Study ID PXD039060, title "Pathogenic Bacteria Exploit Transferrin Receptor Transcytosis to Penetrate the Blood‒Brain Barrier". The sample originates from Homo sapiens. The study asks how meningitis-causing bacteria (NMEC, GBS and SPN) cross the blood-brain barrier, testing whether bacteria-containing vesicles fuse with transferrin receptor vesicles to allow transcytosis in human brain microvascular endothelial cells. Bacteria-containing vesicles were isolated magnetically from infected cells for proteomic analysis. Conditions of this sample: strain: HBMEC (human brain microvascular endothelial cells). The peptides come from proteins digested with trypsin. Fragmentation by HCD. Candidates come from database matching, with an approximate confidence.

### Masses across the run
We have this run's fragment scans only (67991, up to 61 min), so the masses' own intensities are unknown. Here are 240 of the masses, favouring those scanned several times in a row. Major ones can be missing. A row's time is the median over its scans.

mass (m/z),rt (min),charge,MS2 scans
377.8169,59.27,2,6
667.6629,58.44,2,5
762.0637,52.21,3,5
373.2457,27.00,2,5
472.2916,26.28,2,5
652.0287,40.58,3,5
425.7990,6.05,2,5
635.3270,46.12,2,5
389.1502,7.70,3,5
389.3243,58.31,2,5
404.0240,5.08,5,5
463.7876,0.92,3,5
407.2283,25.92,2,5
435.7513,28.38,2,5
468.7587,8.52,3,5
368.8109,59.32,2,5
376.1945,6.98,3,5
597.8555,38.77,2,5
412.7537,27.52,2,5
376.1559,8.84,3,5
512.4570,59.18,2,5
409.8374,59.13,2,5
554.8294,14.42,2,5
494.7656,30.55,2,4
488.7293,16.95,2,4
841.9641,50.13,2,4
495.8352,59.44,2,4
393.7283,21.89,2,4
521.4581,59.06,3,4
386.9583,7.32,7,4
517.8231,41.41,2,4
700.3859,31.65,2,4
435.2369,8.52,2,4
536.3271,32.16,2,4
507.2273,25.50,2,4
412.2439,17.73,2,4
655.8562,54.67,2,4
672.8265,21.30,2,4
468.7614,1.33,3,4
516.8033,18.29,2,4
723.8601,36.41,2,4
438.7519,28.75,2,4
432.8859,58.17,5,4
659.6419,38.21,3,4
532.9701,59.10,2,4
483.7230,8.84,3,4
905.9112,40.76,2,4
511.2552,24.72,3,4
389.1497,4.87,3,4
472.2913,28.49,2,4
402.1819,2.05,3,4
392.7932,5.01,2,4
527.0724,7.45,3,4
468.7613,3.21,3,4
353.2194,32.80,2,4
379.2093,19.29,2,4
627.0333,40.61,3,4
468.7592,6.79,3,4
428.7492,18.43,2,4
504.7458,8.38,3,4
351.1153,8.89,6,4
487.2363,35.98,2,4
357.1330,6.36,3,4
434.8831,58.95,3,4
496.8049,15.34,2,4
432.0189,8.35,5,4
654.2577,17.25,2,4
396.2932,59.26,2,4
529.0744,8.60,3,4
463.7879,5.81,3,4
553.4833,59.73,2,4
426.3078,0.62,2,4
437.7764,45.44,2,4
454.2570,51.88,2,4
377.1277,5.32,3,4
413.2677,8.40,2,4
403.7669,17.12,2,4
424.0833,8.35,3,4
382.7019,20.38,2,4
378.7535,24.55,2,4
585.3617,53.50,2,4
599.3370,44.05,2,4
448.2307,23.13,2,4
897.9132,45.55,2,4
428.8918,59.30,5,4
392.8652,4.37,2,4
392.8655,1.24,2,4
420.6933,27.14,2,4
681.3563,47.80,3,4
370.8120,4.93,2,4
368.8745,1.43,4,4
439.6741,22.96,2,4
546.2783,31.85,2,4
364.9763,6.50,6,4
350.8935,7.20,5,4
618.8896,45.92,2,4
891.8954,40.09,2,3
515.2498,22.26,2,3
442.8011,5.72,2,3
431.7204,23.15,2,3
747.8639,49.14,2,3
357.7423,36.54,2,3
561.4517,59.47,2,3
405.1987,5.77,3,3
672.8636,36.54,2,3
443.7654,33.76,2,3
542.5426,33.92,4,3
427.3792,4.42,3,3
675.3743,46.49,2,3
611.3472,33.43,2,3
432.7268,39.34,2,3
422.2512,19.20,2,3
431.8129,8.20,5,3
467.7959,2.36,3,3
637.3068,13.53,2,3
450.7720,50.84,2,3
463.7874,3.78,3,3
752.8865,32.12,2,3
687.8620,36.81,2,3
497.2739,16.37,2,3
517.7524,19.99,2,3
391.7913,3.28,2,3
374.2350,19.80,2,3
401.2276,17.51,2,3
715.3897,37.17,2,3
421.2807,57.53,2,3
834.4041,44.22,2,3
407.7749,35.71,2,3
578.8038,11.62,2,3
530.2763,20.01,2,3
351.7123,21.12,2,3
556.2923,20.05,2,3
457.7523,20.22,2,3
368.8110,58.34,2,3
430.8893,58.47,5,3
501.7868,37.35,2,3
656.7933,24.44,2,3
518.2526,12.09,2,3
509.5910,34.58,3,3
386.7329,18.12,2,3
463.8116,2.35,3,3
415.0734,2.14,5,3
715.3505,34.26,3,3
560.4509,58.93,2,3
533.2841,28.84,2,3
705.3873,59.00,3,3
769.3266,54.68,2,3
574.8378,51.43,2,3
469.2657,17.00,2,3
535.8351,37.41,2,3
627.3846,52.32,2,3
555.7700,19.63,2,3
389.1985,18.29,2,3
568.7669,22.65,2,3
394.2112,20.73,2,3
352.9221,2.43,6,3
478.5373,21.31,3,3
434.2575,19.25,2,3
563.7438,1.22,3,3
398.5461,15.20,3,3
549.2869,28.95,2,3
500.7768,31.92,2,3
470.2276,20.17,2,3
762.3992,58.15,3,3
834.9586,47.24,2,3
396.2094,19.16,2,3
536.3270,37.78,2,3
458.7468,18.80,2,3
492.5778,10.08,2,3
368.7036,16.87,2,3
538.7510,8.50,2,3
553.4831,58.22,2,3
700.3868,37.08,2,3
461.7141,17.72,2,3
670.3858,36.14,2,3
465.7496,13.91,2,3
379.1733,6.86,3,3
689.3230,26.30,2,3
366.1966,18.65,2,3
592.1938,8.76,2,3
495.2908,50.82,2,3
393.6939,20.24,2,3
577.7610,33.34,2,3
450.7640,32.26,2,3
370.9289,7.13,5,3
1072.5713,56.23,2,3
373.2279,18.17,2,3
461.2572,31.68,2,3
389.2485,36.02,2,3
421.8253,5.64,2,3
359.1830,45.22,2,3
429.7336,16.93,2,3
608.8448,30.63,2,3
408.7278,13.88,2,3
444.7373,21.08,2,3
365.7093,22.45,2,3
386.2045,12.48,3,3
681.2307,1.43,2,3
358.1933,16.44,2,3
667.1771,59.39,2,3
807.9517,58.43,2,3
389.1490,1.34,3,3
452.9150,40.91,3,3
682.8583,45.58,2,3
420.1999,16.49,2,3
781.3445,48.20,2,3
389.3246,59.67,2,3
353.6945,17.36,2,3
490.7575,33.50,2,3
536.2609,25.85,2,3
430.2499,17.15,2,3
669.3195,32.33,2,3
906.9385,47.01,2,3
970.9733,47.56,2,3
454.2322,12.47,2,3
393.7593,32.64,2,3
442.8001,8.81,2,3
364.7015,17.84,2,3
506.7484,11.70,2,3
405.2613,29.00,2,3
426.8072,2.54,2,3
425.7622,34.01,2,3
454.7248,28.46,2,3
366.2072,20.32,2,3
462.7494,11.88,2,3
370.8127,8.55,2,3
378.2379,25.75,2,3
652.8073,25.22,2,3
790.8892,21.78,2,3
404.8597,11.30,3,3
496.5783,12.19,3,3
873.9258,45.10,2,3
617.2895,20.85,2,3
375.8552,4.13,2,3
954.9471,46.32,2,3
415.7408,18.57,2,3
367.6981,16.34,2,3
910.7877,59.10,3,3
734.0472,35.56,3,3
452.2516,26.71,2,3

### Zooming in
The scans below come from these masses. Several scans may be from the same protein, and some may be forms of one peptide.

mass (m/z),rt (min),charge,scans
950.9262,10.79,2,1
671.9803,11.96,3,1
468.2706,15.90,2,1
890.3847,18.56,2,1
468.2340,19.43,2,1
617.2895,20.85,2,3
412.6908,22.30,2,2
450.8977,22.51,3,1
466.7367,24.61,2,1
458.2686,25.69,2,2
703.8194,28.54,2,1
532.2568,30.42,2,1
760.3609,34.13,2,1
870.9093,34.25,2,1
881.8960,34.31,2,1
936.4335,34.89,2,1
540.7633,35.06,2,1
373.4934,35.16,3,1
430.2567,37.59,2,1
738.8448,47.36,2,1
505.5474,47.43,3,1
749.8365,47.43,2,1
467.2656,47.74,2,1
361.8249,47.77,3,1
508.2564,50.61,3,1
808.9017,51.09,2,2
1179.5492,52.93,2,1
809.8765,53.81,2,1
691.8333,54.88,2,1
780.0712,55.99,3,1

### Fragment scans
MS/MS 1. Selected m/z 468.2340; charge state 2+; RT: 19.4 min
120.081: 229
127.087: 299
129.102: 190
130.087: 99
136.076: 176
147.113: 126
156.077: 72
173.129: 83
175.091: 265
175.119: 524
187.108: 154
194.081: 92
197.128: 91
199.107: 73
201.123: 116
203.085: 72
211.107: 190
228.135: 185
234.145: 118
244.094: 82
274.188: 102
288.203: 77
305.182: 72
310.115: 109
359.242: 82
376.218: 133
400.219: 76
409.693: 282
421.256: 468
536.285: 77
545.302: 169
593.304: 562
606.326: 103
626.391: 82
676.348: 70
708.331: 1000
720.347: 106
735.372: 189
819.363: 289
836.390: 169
Interpreted peaks: 175.119 is y1; 274.188 is y2; 421.256 is y3; 536.285 is y4; 593.304 is y5; 708.331 is y6; 836.390 is y7; 228.135 is b2; 819.363 is y7-NH3; 409.693 is y7-H2O 2+; 211.107 is b2-NH3; 244.094 is internal QD; 120.081 is Imm-F
Best candidate: VQDGDFVR (0.99)
Source protein: Peptidyl-prolyl cis-trans isomerase FKBP10 (FKBP10, Q96AY3)

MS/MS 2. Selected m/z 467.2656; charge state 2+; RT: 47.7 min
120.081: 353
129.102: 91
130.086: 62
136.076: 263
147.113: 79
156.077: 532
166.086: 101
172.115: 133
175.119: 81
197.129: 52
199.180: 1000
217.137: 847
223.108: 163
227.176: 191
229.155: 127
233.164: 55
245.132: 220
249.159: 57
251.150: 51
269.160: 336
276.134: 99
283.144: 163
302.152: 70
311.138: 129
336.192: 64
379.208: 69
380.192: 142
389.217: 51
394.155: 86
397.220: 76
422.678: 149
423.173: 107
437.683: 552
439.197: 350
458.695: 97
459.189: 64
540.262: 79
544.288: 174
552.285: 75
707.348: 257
Interpreted peaks: 156.077 is y1; 269.160 is y2; 397.220 is y3; 544.288 is y4; 707.348 is y5; 227.176 is b2; 251.150 is y2-H2O; 379.208 is y3-H2O; 380.192 is y3-NH3; 199.180 is a2; 276.134 is internal FQ; 283.144 is internal YF-CO; 311.138 is internal YF; 389.217 is internal FQL; 439.197 is internal YFQ; 552.285 is internal IYFQ; 120.081 is Imm-F; 136.076 is Imm-Y
Best candidate: LIYFQLH (0.99)
Source protein: Transcription intermediary factor 1-beta (TRIM28, Q13263)

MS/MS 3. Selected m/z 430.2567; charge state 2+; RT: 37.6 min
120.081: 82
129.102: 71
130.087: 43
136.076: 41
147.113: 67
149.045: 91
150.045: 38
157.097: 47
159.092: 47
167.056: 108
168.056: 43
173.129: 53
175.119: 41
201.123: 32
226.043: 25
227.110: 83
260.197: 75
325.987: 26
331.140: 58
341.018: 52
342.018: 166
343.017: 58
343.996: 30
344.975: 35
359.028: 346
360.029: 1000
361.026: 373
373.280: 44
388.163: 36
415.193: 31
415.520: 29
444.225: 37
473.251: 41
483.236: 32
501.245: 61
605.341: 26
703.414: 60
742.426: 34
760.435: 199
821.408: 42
Interpreted peaks: 147.113 is y1; 260.197 is y2; 373.280 is y3; 703.414 is y6; 760.435 is y7; 157.097 is b2; 130.087 is y1-NH3; 742.426 is y7-H2O; 129.102 is a2; 159.092 is Imm-W
Best candidate: VGSGWLIK (0.99)
Source protein: Peptidyl-prolyl cis-trans isomerase FKBP10 (FKBP10, Q96AY3)

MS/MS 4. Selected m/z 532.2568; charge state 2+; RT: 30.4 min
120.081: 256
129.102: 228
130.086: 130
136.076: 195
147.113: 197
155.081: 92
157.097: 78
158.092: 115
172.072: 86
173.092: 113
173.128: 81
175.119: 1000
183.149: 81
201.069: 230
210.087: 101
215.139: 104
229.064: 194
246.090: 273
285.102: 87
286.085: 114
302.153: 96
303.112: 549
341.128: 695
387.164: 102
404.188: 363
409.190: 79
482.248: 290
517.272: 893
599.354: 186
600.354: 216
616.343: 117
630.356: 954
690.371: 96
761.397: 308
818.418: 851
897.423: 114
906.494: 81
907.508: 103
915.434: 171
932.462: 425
Interpreted peaks: 175.119 is y1; 404.188 is y3; 517.272 is y4; 630.356 is y5; 761.397 is y6; 818.418 is y7; 932.462 is y8; 246.090 is b2; 303.112 is b3; 158.092 is y1-NH3; 387.164 is y3-NH3; 915.434 is y8-NH3; 229.064 is b2-NH3; 285.102 is b3-H2O; 286.085 is b3-NH3; 172.072 is internal NG; 302.153 is internal GML
Best candidate: MNGMLLNDR (0.99)
Source protein: Polyadenylate-binding protein 1 (PABPC1, P11940) (or a close relative)

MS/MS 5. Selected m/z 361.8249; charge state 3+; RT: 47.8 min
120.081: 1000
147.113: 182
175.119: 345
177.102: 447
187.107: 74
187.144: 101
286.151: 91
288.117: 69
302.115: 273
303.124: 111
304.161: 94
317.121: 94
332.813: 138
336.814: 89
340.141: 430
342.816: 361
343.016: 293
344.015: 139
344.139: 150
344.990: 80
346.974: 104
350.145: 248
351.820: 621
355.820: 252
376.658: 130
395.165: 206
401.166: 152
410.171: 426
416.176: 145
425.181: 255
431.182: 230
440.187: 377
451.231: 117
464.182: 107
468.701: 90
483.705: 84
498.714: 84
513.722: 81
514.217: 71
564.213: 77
Interpreted peaks: -
Best candidate: no confident match

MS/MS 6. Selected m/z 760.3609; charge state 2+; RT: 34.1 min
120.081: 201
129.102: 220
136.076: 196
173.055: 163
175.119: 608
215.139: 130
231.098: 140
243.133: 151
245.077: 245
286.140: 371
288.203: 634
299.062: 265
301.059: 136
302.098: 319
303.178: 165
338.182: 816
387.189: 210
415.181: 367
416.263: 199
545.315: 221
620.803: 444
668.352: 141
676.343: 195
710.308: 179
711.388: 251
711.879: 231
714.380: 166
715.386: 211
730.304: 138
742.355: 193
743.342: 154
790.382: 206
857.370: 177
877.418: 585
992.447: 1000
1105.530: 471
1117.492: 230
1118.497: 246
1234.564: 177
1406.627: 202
Interpreted peaks: 175.119 is y1; 303.178 is y2; 416.263 is y3; 676.343 is y5; 790.382 is y6; 877.418 is y7; 992.447 is y8; 1105.530 is y9; 1234.564 is y10; 1406.627 is y12; 286.140 is b3; 415.181 is b4; 387.189 is y6-NH3 2+; 173.055 is internal GD; 215.139 is internal EL-CO; 243.133 is internal EL; 245.077 is internal DE; 302.098 is internal GDE
Best candidate: IGDELDSNMELQR (0.99)
Source protein: Apoptosis regulator BAX (BAX, Q07812)

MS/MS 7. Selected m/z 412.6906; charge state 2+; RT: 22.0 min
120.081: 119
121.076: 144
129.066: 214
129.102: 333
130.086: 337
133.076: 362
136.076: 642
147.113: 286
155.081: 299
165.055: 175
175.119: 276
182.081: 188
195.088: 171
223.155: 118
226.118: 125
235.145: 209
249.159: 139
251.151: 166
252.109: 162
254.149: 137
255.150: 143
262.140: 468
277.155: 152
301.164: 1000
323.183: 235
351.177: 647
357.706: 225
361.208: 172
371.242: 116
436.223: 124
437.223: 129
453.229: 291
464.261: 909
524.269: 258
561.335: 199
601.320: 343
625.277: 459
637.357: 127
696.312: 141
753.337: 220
Interpreted peaks: 175.119 is y1; 453.229 is y3; 625.277 is y5; 696.312 is y6; 753.337 is y7; 129.066 is b2; 120.081 is Imm-F
Best candidate: AGAGDFMR (0.99)
Source protein: Peptidyl-prolyl cis-trans isomerase FKBP10 (FKBP10, Q96AY3)

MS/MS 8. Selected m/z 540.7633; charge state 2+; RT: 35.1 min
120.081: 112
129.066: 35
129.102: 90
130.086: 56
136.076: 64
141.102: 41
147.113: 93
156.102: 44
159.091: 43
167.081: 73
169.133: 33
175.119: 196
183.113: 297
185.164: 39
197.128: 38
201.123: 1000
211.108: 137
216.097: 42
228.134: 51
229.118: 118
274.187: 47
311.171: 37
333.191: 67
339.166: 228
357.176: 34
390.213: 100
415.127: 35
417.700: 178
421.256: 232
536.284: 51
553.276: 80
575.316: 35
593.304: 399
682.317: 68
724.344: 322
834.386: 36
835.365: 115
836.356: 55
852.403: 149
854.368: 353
Interpreted peaks: 175.119 is y1; 274.187 is y2; 421.256 is y3; 536.284 is y4; 593.304 is y5; 724.344 is y6; 852.403 is y7; 229.118 is b2; 357.176 is b3; 834.386 is y7-H2O; 417.700 is y7-H2O 2+; 211.108 is b2-H2O; 339.166 is b3-H2O; 201.123 is a2; 228.134 is internal VQ; 120.081 is Imm-F
Best candidate: EVQMGDFVR (0.99)
Source protein: Peptidyl-prolyl cis-trans isomerase FKBP10 (FKBP10, Q96AY3)

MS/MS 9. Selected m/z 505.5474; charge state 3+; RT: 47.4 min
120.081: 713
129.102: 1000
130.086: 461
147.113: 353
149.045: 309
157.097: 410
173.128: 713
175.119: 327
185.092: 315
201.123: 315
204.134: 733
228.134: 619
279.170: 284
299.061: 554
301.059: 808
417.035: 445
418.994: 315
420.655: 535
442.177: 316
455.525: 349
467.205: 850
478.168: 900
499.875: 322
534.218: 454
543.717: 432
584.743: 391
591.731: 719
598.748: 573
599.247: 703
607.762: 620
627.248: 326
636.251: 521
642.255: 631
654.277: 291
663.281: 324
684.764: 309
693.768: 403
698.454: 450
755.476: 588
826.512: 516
Interpreted peaks: 147.113 is y1; 204.134 is y2; 607.762 is y10 2+; 467.205 is y12 3+; 129.102 is y1-H2O; 130.086 is y1-NH3; 598.748 is y10-H2O 2+; 663.281 is y11-NH3 2+; 599.247 is b6-NH3; 499.875 is precursor-NH3 3+
Best candidate: DGQAMLWDLNEGK with a calcium ion in place of two protons (+37.947 Da); the site is not settled (0.40)
Source protein: Small ribosomal subunit protein RACK1 (RACK1, P63244), if the peptide is right

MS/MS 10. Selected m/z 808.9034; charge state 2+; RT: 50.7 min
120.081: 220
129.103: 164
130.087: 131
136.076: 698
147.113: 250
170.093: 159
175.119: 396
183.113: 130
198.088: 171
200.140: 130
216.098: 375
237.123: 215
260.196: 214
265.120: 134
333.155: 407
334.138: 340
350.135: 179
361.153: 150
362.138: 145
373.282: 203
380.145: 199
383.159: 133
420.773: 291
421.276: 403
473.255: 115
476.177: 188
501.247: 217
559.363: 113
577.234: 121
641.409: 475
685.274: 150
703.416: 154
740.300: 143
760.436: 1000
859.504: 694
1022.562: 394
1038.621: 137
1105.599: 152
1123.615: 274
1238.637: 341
Relative to scan 3, the neutral mass is about 757.29 Da heavier. The peaks in common include that scan's y1, y2, y3, y6 and y7.
Interpreted peaks: 147.113 is y1; 260.196 is y2; 373.282 is y3; 559.363 is y4; 703.416 is y6; 760.436 is y7; 859.504 is y8; 1022.562 is y9; 1123.615 is y10; 1238.637 is y11; 216.098 is b3; 129.103 is y1-H2O; 130.087 is y1-NH3; 1105.599 is y10-H2O; 198.088 is b3-H2O; 361.153 is b4-H2O; 476.177 is b5-H2O; 577.234 is b6-H2O; 237.123 is internal TY-CO; 265.120 is internal TY; 380.145 is internal TYD; 136.076 is Imm-Y
Best candidate: GGTYDTYVGSGWLIK (0.99)
Source protein: Peptidyl-prolyl cis-trans isomerase FKBP10 (FKBP10, Q96AY3)

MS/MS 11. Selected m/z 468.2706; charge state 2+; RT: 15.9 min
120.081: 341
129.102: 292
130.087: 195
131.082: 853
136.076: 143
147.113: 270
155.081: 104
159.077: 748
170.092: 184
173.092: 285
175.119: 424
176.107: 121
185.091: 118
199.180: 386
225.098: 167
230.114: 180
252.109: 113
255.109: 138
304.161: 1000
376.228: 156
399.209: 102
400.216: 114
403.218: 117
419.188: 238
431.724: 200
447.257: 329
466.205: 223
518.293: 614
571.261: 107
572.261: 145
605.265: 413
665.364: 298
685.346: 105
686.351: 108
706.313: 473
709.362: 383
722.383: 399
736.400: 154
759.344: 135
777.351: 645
Interpreted peaks: 147.113 is y1; 709.362 is y6; 129.102 is y1-H2O; 130.087 is y1-NH3; 403.218 is y7-NH3 2+; 199.180 is a2
Best candidate: LIDVHNPK (0.35)
Source protein: Peptidyl-prolyl cis-trans isomerase FKBP10 (FKBP10, Q96AY3), if the peptide is right

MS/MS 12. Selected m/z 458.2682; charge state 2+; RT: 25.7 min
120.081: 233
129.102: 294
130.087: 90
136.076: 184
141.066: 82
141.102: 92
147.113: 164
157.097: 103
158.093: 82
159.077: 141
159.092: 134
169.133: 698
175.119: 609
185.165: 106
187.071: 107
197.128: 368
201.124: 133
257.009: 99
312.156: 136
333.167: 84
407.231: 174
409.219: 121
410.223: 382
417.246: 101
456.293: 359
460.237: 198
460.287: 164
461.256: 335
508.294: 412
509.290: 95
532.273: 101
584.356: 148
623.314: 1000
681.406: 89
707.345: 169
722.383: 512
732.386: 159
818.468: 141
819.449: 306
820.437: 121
Interpreted peaks: 175.119 is y1; 417.246 is y3; 532.273 is y4; 158.093 is y1-NH3
Best candidate: KAALDLER (0.60)
Source protein: Envoplakin (EVPL, Q92817), if the peptide is right

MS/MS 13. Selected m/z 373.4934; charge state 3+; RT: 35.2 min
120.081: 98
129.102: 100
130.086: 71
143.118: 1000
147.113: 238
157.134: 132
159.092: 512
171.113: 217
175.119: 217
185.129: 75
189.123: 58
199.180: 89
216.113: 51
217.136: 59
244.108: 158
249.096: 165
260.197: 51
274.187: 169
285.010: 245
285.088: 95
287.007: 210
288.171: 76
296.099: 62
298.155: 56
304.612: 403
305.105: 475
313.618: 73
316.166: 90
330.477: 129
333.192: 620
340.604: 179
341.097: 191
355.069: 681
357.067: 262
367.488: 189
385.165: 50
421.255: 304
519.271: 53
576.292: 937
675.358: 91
Interpreted peaks: -
Best candidate: unassigned

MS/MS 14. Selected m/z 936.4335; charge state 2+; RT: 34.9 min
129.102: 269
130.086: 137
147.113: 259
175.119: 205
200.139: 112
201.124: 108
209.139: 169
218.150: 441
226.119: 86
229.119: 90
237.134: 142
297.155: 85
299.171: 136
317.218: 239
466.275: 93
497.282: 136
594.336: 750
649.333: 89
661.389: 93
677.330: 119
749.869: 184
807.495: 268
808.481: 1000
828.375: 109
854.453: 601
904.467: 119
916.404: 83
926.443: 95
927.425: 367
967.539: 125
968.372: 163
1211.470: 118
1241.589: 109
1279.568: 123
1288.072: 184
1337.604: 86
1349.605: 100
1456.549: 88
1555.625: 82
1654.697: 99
Interpreted peaks: 147.113 is y1; 218.150 is y2; 317.218 is y3; 661.389 is y7; 904.467 is y10; 1241.589 is y13; 749.869 is y16 2+; 968.372 is b9; 1211.470 is b12; 1456.549 is b15; 1555.625 is b16; 1654.697 is b17; 129.102 is y1-H2O; 130.086 is y1-NH3; 200.139 is y2-H2O; 201.124 is y2-NH3; 927.425 is precursor-H2O 2+
Best candidate: EEDGSLSLDGADSTGVVAK with a sodium ion in place of a proton (+21.982 Da) (unlocalised) (0.40)
Source protein: Transcription intermediary factor 1-beta (TRIM28, Q13263), if the peptide is right

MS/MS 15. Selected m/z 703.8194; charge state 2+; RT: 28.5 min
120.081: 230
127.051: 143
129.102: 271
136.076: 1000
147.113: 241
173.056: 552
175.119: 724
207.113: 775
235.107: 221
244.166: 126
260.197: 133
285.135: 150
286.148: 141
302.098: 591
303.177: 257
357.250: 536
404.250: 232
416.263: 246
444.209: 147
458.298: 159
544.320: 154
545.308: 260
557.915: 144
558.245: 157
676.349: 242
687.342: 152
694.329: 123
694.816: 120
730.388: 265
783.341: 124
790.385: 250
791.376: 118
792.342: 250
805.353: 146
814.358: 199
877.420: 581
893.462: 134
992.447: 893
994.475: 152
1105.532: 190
Compared with scan 6, the neutral mass is about 113.08 Da lighter. Shared peaks include scan 6's y1, y2, y3, y5, y6, y7, y8 and y9. Moved by the same mass: that scan's b3 to 173.056 (b2 here), b4 to 302.098 (b3 here).
Interpreted peaks: 175.119 is y1; 303.177 is y2; 416.263 is y3; 545.308 is y4; 676.349 is y5; 790.385 is y6; 877.420 is y7; 992.447 is y8; 1105.532 is y9; 173.056 is b2; 302.098 is b3; 286.148 is y2-NH3; 694.816 is precursor-H2O 2+
Best candidate: GDELDSNMELQR (0.99)
Source protein: Apoptosis regulator BAX (BAX, Q07812)

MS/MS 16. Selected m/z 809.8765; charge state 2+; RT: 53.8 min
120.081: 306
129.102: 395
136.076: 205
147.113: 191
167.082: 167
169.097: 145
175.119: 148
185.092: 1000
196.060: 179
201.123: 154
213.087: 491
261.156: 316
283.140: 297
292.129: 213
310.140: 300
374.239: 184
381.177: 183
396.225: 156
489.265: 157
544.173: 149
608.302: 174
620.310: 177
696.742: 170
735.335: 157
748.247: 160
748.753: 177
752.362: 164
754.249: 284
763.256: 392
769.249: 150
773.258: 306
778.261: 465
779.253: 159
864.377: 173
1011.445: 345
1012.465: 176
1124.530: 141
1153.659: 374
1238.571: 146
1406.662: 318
Interpreted peaks: 147.113 is y1; 261.156 is y2; 374.239 is y3; 489.265 is y4; 620.310 is y5; 735.335 is y6; 864.377 is y7; 1011.445 is y8; 1124.530 is y9; 1238.571 is y10; 1406.662 is y12; 752.362 is y13 2+; 213.087 is b2; 310.140 is b3; 381.177 is b4; 608.302 is b6; 129.102 is y1-H2O; 292.129 is b3-H2O; 185.092 is a2; 169.097 is internal PA; 283.140 is internal PAN; 396.225 is internal PANL; 120.081 is Imm-F
Best candidate: DPPANLFEDMDLNK (0.99)
Source protein: Peptidyl-prolyl cis-trans isomerase FKBP10 (FKBP10, Q96AY3)

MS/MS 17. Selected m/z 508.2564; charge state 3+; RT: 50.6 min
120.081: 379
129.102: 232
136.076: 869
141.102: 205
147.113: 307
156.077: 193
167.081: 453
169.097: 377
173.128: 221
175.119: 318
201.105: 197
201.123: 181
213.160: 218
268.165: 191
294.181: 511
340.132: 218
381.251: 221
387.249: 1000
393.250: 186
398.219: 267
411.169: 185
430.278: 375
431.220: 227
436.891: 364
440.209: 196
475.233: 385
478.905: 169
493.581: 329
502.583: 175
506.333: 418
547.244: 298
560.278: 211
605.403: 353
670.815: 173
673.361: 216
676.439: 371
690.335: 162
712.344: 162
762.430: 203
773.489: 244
Interpreted peaks: 175.119 is y1; 430.278 is y4; 436.891 is y12 3+; 712.344 is y13 2+; 475.233 is y9-NH3 2+; 502.583 is precursor-NH3 3+
Best candidate: VDQLTAQLADLAAR with a calcium ion in place of two protons (+37.947 Da) (unlocalised) (0.25); alternatively RFRPM[Oxidation]DNLSGGEK (0.10)
Another sequence also explains some of the peaks.
Source protein: Vinculin (VCL, P18206), if the peptide is right

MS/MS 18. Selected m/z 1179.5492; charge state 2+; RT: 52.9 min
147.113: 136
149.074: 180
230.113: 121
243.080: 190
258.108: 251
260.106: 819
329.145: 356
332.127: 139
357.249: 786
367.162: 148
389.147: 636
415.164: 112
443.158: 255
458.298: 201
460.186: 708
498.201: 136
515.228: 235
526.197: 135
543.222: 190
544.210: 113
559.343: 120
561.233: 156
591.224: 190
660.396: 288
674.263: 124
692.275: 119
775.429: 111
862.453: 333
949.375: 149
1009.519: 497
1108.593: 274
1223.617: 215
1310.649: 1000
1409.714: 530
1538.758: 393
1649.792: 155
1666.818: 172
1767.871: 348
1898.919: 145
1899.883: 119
Interpreted peaks: 147.113 is y1; 357.249 is y3; 458.298 is y4; 559.343 is y5; 660.396 is y6; 862.453 is y8; 1009.519 is y9; 1108.593 is y10; 1223.617 is y11; 1310.649 is y12; 1409.714 is y13; 1538.758 is y14; 1666.818 is y15; 1767.871 is y16; 1898.919 is y17; 260.106 is b2; 389.147 is b3; 460.186 is b4; 591.224 is b5; 692.275 is b6; 949.375 is b8; 1649.792 is y15-NH3; 243.080 is b2-NH3; 443.158 is b4-NH3; 674.263 is b6-H2O; 230.113 is internal TQ; 258.108 is internal QE; 329.145 is internal QEA; 332.127 is internal EAM
Best candidate: MQEAMTQEVSDVFSDTTTPIK (0.99)
Source protein: Vinculin (VCL, P18206)

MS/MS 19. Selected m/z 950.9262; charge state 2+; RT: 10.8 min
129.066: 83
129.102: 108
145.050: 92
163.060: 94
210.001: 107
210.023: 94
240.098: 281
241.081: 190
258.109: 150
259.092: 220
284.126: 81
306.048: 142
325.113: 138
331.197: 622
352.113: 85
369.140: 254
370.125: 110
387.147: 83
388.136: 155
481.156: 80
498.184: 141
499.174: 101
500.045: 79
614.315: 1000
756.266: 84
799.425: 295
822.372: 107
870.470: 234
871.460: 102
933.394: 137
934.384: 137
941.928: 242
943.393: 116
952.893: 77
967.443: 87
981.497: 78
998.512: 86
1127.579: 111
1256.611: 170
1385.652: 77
Interpreted peaks: 331.197 is y3; 614.315 is y6; 799.425 is y8; 870.470 is y9; 998.512 is y10; 1127.579 is y11; 1256.611 is y12; 1385.652 is y13; 822.372 is y15 2+; 258.109 is b2; 387.147 is b3; 129.102 is y1-H2O; 981.497 is y10-NH3; 240.098 is b2-H2O; 241.081 is b2-NH3; 369.140 is b3-H2O; 370.125 is b3-NH3; 498.184 is b4-H2O; 499.174 is b4-NH3; 756.266 is b6-H2O; 941.928 is precursor-H2O 2+; 129.066 is internal AG; 259.092 is internal EE; 284.126 is internal PGE; 388.136 is internal EEE
Best candidate: EQEEEEEQAGKPGEPSK (0.99)
Source protein: Serrate RNA effector molecule homolog (SRRT, Q9BXP5)

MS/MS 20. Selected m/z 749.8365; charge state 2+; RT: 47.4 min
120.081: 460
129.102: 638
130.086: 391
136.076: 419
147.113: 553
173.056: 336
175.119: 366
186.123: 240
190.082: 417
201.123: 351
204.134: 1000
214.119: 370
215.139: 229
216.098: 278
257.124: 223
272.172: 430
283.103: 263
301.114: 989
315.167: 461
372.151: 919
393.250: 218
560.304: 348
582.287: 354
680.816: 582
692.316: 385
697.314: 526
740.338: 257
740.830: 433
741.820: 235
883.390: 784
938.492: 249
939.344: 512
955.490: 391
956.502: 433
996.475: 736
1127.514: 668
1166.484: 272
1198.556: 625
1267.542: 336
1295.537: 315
Interpreted peaks: 147.113 is y1; 204.134 is y2; 560.304 is y5; 697.314 is y6; 883.390 is y7; 996.475 is y8; 1127.514 is y9; 1198.556 is y10; 692.316 is y12 2+; 173.056 is b2; 301.114 is b3; 372.151 is b4; 1166.484 is b10; 1295.537 is b11; 129.102 is y1-H2O; 130.086 is y1-NH3; 186.123 is y2-H2O; 315.167 is y3-H2O; 283.103 is b3-H2O; 1267.542 is a11; 740.830 is precursor-H2O 2+; 257.124 is internal GQA
Best candidate: DGQAMLWDLNEGK with a sodium ion in place of a proton (+21.982 Da) (unlocalised) (0.90)
Source protein: Small ribosomal subunit protein RACK1 (RACK1, P63244)

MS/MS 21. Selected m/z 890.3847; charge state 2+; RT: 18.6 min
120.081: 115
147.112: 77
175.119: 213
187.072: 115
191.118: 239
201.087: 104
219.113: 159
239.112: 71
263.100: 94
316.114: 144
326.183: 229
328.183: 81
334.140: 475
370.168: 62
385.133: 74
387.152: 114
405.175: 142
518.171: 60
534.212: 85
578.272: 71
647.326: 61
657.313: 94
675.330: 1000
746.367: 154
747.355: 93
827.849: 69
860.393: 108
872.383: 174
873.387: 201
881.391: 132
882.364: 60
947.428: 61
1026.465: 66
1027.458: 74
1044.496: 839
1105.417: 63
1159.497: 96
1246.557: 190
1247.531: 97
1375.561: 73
Interpreted peaks: 147.112 is y1; 578.272 is y6; 675.330 is y7; 746.367 is y8; 947.428 is y10; 1044.496 is y11; 1246.557 is y13; 219.113 is b2; 334.140 is b3; 405.175 is b4; 534.212 is b5; 657.313 is y7-H2O; 1027.458 is y11-NH3; 191.118 is a2; 881.391 is precursor-H2O 2+; 187.072 is internal DA; 201.087 is internal AE; 263.100 is internal FD; 316.114 is internal DAE; 387.152 is internal SDPS; 120.081 is Imm-F
Best candidate: AFDAESDPSNAPGSGTEK (0.90)
Source protein: Engulfment and cell motility protein 2 (ELMO2, Q96JJ3)

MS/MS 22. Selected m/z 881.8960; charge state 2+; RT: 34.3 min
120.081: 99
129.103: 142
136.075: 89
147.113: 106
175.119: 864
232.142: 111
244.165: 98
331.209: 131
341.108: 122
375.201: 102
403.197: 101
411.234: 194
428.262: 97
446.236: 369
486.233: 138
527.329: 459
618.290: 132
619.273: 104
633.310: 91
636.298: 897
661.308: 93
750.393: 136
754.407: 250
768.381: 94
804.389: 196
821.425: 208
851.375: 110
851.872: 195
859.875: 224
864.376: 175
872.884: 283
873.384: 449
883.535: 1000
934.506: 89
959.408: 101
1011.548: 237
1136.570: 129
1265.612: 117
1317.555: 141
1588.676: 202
Interpreted peaks: 175.119 is y1; 375.201 is y3; 446.236 is y4; 804.389 is y7; 661.308 is b6; 959.408 is b8; 1317.555 is b11; 1588.676 is b14; 872.884 is precursor-H2O 2+; 873.384 is precursor-NH3 2+; 120.081 is Imm-F; 136.075 is Imm-Y
Best candidate: GYGFVHFETQEAAER plus a sodium ion in place of a proton (+21.982 Da), site not determined (0.40)
Source protein: Polyadenylate-binding protein 1 (PABPC1, P11940), if the peptide is right

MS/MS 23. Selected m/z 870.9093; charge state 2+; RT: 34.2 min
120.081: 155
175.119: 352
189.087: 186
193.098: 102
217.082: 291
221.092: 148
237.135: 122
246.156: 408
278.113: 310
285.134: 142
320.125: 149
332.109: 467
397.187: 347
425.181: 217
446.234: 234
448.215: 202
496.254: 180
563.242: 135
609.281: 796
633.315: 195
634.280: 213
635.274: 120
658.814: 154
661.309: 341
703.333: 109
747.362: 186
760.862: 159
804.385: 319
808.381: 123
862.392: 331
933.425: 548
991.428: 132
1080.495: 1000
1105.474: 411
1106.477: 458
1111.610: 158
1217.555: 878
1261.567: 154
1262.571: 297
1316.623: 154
Interpreted peaks: 175.119 is y1; 446.234 is y4; 703.333 is y6; 804.385 is y7; 933.425 is y8; 1080.495 is y9; 1217.555 is y10; 609.281 is y10 2+; 1316.623 is y11; 658.814 is y11 2+; 760.862 is y13 2+; 221.092 is b2; 278.113 is b3; 425.181 is b4; 661.309 is b6; 808.381 is b7; 193.098 is a2; 397.187 is a4; 633.315 is a6; 862.392 is precursor-NH3 2+; 237.135 is internal VH; 285.134 is internal HF; 120.081 is Imm-F
Best candidate: GYGFVHFETQEAAER (0.99)
Source protein: Polyadenylate-binding protein 1 (PABPC1, P11940)

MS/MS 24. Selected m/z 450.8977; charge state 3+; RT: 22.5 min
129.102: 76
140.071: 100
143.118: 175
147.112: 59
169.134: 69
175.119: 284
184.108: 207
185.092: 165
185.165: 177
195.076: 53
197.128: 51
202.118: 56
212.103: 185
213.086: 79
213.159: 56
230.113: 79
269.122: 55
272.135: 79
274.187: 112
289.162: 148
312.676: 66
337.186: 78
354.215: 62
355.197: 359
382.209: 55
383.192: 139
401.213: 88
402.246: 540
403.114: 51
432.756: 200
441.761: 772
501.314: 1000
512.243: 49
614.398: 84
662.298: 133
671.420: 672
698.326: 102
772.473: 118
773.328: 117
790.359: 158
Interpreted peaks: 147.112 is y1; 698.326 is y6; 512.243 is y9 2+; 213.159 is b2; 129.102 is y1-H2O; 185.165 is a2
Best candidate: IVDPVEPHGEMK (0.45)
Source protein: Transcription intermediary factor 1-beta (TRIM28, Q13263), if the peptide is right

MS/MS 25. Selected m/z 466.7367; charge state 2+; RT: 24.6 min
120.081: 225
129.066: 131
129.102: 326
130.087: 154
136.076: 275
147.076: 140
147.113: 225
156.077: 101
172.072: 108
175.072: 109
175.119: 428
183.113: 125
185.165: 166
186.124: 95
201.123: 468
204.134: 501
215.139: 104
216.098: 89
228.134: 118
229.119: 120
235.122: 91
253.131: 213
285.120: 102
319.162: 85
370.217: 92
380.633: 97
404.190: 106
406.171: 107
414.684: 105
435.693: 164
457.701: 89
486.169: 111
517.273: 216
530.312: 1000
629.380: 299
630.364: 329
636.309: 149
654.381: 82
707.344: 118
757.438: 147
Relative to scan 4, the neutral mass is about 131.04 Da lighter. The peaks in common include that scan's y1, y3, y4 and y5. Shifted by that mass: that scan's b3 to 172.072 (b2 here).
Interpreted peaks: 175.119 is y1; 404.190 is y3; 517.273 is y4; 630.364 is y5; 172.072 is b2
Best candidate: NGMLLNDR (0.99)
Source protein: Polyadenylate-binding protein 1 (PABPC1, P11940) (or a close relative)

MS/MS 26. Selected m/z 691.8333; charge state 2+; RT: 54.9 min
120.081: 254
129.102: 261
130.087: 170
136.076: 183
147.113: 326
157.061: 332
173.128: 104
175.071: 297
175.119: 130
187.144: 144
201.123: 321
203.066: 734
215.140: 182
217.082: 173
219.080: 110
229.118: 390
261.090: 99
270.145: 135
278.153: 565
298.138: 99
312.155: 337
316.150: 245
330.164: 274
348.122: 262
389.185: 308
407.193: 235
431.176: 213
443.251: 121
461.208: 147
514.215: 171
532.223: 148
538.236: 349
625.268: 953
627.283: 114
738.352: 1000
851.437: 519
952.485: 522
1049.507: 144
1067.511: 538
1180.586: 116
Interpreted peaks: 147.113 is y1; 278.153 is y2; 407.193 is y3; 538.236 is y4; 625.268 is y5; 738.352 is y6; 851.437 is y7; 952.485 is y8; 1067.511 is y9; 1180.586 is y10; 203.066 is b2; 316.150 is b3; 431.176 is b4; 532.223 is b5; 129.102 is y1-H2O; 130.087 is y1-NH3; 389.185 is y3-H2O; 1049.507 is y9-H2O; 298.138 is b3-H2O; 514.215 is b5-H2O; 175.071 is a2; 173.128 is internal LS-CO; 187.144 is internal TL-CO; 201.123 is internal LS; 215.140 is internal TL; 217.082 is internal DT; 219.080 is internal SM; 229.118 is internal DL; 261.090 is internal ME; 312.155 is internal LDT-H2O; 330.164 is internal LDT; 348.122 is internal SME; 443.251 is internal LDTL; 461.208 is internal LSME
Best candidate: SDLDTLLSMEMK (0.99)
Source protein: Engulfment and cell motility protein 2 (ELMO2, Q96JJ3)

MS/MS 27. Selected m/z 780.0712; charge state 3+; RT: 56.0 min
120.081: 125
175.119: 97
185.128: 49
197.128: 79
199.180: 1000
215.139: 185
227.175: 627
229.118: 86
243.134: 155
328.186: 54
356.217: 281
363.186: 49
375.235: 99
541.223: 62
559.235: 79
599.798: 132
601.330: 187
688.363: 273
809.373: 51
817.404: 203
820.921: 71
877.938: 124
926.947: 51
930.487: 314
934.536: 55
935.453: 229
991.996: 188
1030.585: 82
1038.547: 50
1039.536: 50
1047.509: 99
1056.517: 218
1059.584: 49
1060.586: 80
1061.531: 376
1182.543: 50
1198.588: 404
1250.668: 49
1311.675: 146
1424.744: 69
Interpreted peaks: 175.119 is y1; 375.235 is y3; 601.330 is y5; 688.363 is y6; 817.404 is y7; 930.487 is y8; 1061.531 is y9; 1198.588 is y10; 599.798 is y10 2+; 1311.675 is y11; 1424.744 is y12; 820.921 is y14 2+; 877.938 is y15 2+; 935.453 is y16 2+; 991.996 is y17 2+; 1056.517 is y18 2+; 227.175 is b2; 356.217 is b3; 926.947 is y16-NH3 2+; 1047.509 is y18-H2O 2+; 199.180 is a2; 215.139 is internal LE-CO; 229.118 is internal ID; 243.134 is internal LE
Best candidate: LLEIDNSELLHMLESPESLR (0.99)
Source protein: Polyadenylate-binding protein 1 (PABPC1, P11940) (or a close relative)

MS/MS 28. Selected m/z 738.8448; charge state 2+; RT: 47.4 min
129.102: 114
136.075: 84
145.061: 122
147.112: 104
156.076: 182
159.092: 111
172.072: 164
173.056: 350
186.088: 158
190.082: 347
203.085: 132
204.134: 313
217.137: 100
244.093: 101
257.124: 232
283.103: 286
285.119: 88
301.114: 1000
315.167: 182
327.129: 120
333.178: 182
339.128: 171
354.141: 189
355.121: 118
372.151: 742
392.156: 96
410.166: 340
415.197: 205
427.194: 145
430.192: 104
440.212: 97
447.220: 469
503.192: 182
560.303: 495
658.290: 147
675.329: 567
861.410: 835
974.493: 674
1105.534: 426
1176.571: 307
Relative to scan 20, this peptide measures about 21.98 Da lighter. The peaks in common include scan 20's b2, b3, b4, y1, y2 and y5. Shifted by that mass: that scan's y6 to 675.329, y7 to 861.410, y8 to 974.493, y9 to 1105.534, y10 to 1176.571.
Interpreted peaks: 147.112 is y1; 204.134 is y2; 333.178 is y3; 447.220 is y4; 560.303 is y5; 675.329 is y6; 861.410 is y7; 974.493 is y8; 1105.534 is y9; 1176.571 is y10; 173.056 is b2; 301.114 is b3; 372.151 is b4; 503.192 is b5; 129.102 is y1-H2O; 315.167 is y3-H2O; 430.192 is y4-NH3; 283.103 is b3-H2O; 354.141 is b4-H2O; 355.121 is b4-NH3; 145.061 is a2; 186.088 is internal GQ; 203.085 is internal AM; 244.093 is internal NE; 257.124 is internal GQA; 415.197 is internal LWD; 159.092 is Imm-W
Best candidate: DGQAMLWDLNEGK (0.99)
Source protein: Small ribosomal subunit protein RACK1 (RACK1, P63244)

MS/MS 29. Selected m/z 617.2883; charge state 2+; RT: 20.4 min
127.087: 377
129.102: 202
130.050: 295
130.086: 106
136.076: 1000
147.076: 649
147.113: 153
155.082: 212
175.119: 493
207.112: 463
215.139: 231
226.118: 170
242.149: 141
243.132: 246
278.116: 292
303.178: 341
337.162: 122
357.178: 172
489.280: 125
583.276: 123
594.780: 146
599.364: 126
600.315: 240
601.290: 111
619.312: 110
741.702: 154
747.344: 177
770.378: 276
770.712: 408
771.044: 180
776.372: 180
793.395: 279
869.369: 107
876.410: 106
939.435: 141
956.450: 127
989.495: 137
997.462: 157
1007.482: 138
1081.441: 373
Interpreted peaks: 147.076 is y1; 278.116 is y2; 337.162 is b3; 793.395 is b7; 956.450 is b8; 130.050 is y1-NH3; 776.372 is b7-NH3; 939.435 is b8-NH3; 136.076 is Imm-Y
Best candidate: QAHLTNQYMQ (0.70)
Source protein: Polyadenylate-binding protein 1 (PABPC1, P11940), if the peptide is right

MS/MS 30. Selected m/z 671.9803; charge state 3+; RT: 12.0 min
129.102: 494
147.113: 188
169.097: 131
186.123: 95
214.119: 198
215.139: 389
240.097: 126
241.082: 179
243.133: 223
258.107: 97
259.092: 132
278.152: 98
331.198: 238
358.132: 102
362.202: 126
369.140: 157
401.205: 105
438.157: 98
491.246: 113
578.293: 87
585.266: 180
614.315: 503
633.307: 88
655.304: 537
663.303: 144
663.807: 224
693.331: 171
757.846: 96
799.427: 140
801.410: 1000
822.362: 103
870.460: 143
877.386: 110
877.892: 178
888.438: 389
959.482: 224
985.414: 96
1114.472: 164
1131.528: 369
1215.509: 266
Compared with scan 19, the neutral mass is about 113.08 Da heavier. Recurring here: scan 19's y3, y6, y8, y9 and y15 2+.
Interpreted peaks: 147.113 is y1; 331.198 is y3; 614.315 is y6; 799.427 is y8; 870.460 is y9; 693.331 is y13 2+; 757.846 is y14 2+; 822.362 is y15 2+; 243.133 is b2; 1215.509 is b10; 129.102 is y1-H2O; 491.246 is y10-NH3 2+; 877.386 is y16-H2O 2+; 877.892 is y16-NH3 2+; 215.139 is a2
Best candidate: LEQEEEEEQAGKPGEPSK (0.99)
Source protein: Serrate RNA effector molecule homolog (SRRT, Q9BXP5)

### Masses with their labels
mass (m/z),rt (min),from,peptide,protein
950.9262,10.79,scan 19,EQEEEEEQAGKPGEPSK,SRRT
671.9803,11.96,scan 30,LEQEEEEEQAGKPGEPSK,SRRT
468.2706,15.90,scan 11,LIDVHNPK (only a guess),"FKBP10, if the peptide is right"
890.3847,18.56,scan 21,AFDAESDPSNAPGSGTEK,ELMO2
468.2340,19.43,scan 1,VQDGDFVR,FKBP10
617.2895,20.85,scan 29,QAHLTNQYMQ (uncertain),"PABPC1, if the peptide is right"
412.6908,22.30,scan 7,AGAGDFMR,FKBP10
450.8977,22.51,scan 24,IVDPVEPHGEMK (only a guess),"TRIM28, if the peptide is right"
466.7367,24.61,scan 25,NGMLLNDR,PABPC1 (or a close relative)
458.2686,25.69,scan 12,KAALDLER (uncertain),"EVPL, if the peptide is right"
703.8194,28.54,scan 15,GDELDSNMELQR,BAX
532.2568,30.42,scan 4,MNGMLLNDR,PABPC1 (or a close relative)
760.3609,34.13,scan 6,IGDELDSNMELQR,BAX
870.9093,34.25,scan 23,GYGFVHFETQEAAER,PABPC1
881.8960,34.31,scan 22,"GYGFVHFETQEAAER, carrying a sodium ion in place of a proton (+21.982 Da) at an undetermined site (only a guess)","PABPC1, if the peptide is right"
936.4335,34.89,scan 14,EEDGSLSLDGADSTGVVAK + a sodium ion in place of a proton (+21.982 Da) (site open) (only a guess),"TRIM28, if the peptide is right"
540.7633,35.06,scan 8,EVQMGDFVR,FKBP10
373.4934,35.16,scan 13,unknown,-
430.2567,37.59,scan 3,VGSGWLIK,FKBP10
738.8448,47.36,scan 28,DGQAMLWDLNEGK,RACK1
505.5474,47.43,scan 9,DGQAMLWDLNEGK + a calcium ion in place of two protons (+37.947 Da) (site open) (only a guess),"RACK1, if the peptide is right"
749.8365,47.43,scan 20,DGQAMLWDLNEGK + a sodium ion in place of a proton (+21.982 Da) (site open),RACK1
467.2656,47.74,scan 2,LIYFQLH,TRIM28
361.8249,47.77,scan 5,unknown,-
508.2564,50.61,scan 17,"VDQLTAQLADLAAR, carrying a calcium ion in place of two protons (+37.947 Da) at an undetermined site (only a guess)","VCL, if the peptide is right"
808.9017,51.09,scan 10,GGTYDTYVGSGWLIK,FKBP10
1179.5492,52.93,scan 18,MQEAMTQEVSDVFSDTTTPIK,VCL
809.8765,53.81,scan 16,DPPANLFEDMDLNK,FKBP10
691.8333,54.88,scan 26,SDLDTLLSMEMK,ELMO2
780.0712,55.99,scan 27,LLEIDNSELLHMLESPESLR,PABPC1 (or a close relative)

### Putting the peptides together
- Scans 1, 3, 7, 8, 10 and 16: 6 peptides of Peptidyl-prolyl cis-trans isomerase FKBP10 (FKBP10, Q96AY3). These scans cover residues 58-66, 171-178, 198-212, 283-290 and 500-513 of its 582 residues. Scan 11 may belong here too.
- Scans 4, 23, 25 and 27: 4 peptides of Polyadenylate-binding protein 1 (PABPC1, P11940). These scans cover residues 139-153, 158-166 and 585-604 of its 636 residues. 3 of the peptides could also come from a close relative. Scans 22 and 29 may belong here too.
- Scans 6 and 15: 2 peptides of Apoptosis regulator BAX (BAX, Q07812). These scans cover residues 66-78 of its 192 residues.
- Scans 19 and 30: 2 peptides of Serrate RNA effector molecule homolog (SRRT, Q9BXP5). These scans cover residues 268-285 of its 876 residues.
- Scans 21 and 26: 2 peptides of Engulfment and cell motility protein 2 (ELMO2, Q96JJ3). These scans cover residues 323-340 and 677-688 of its 720 residues.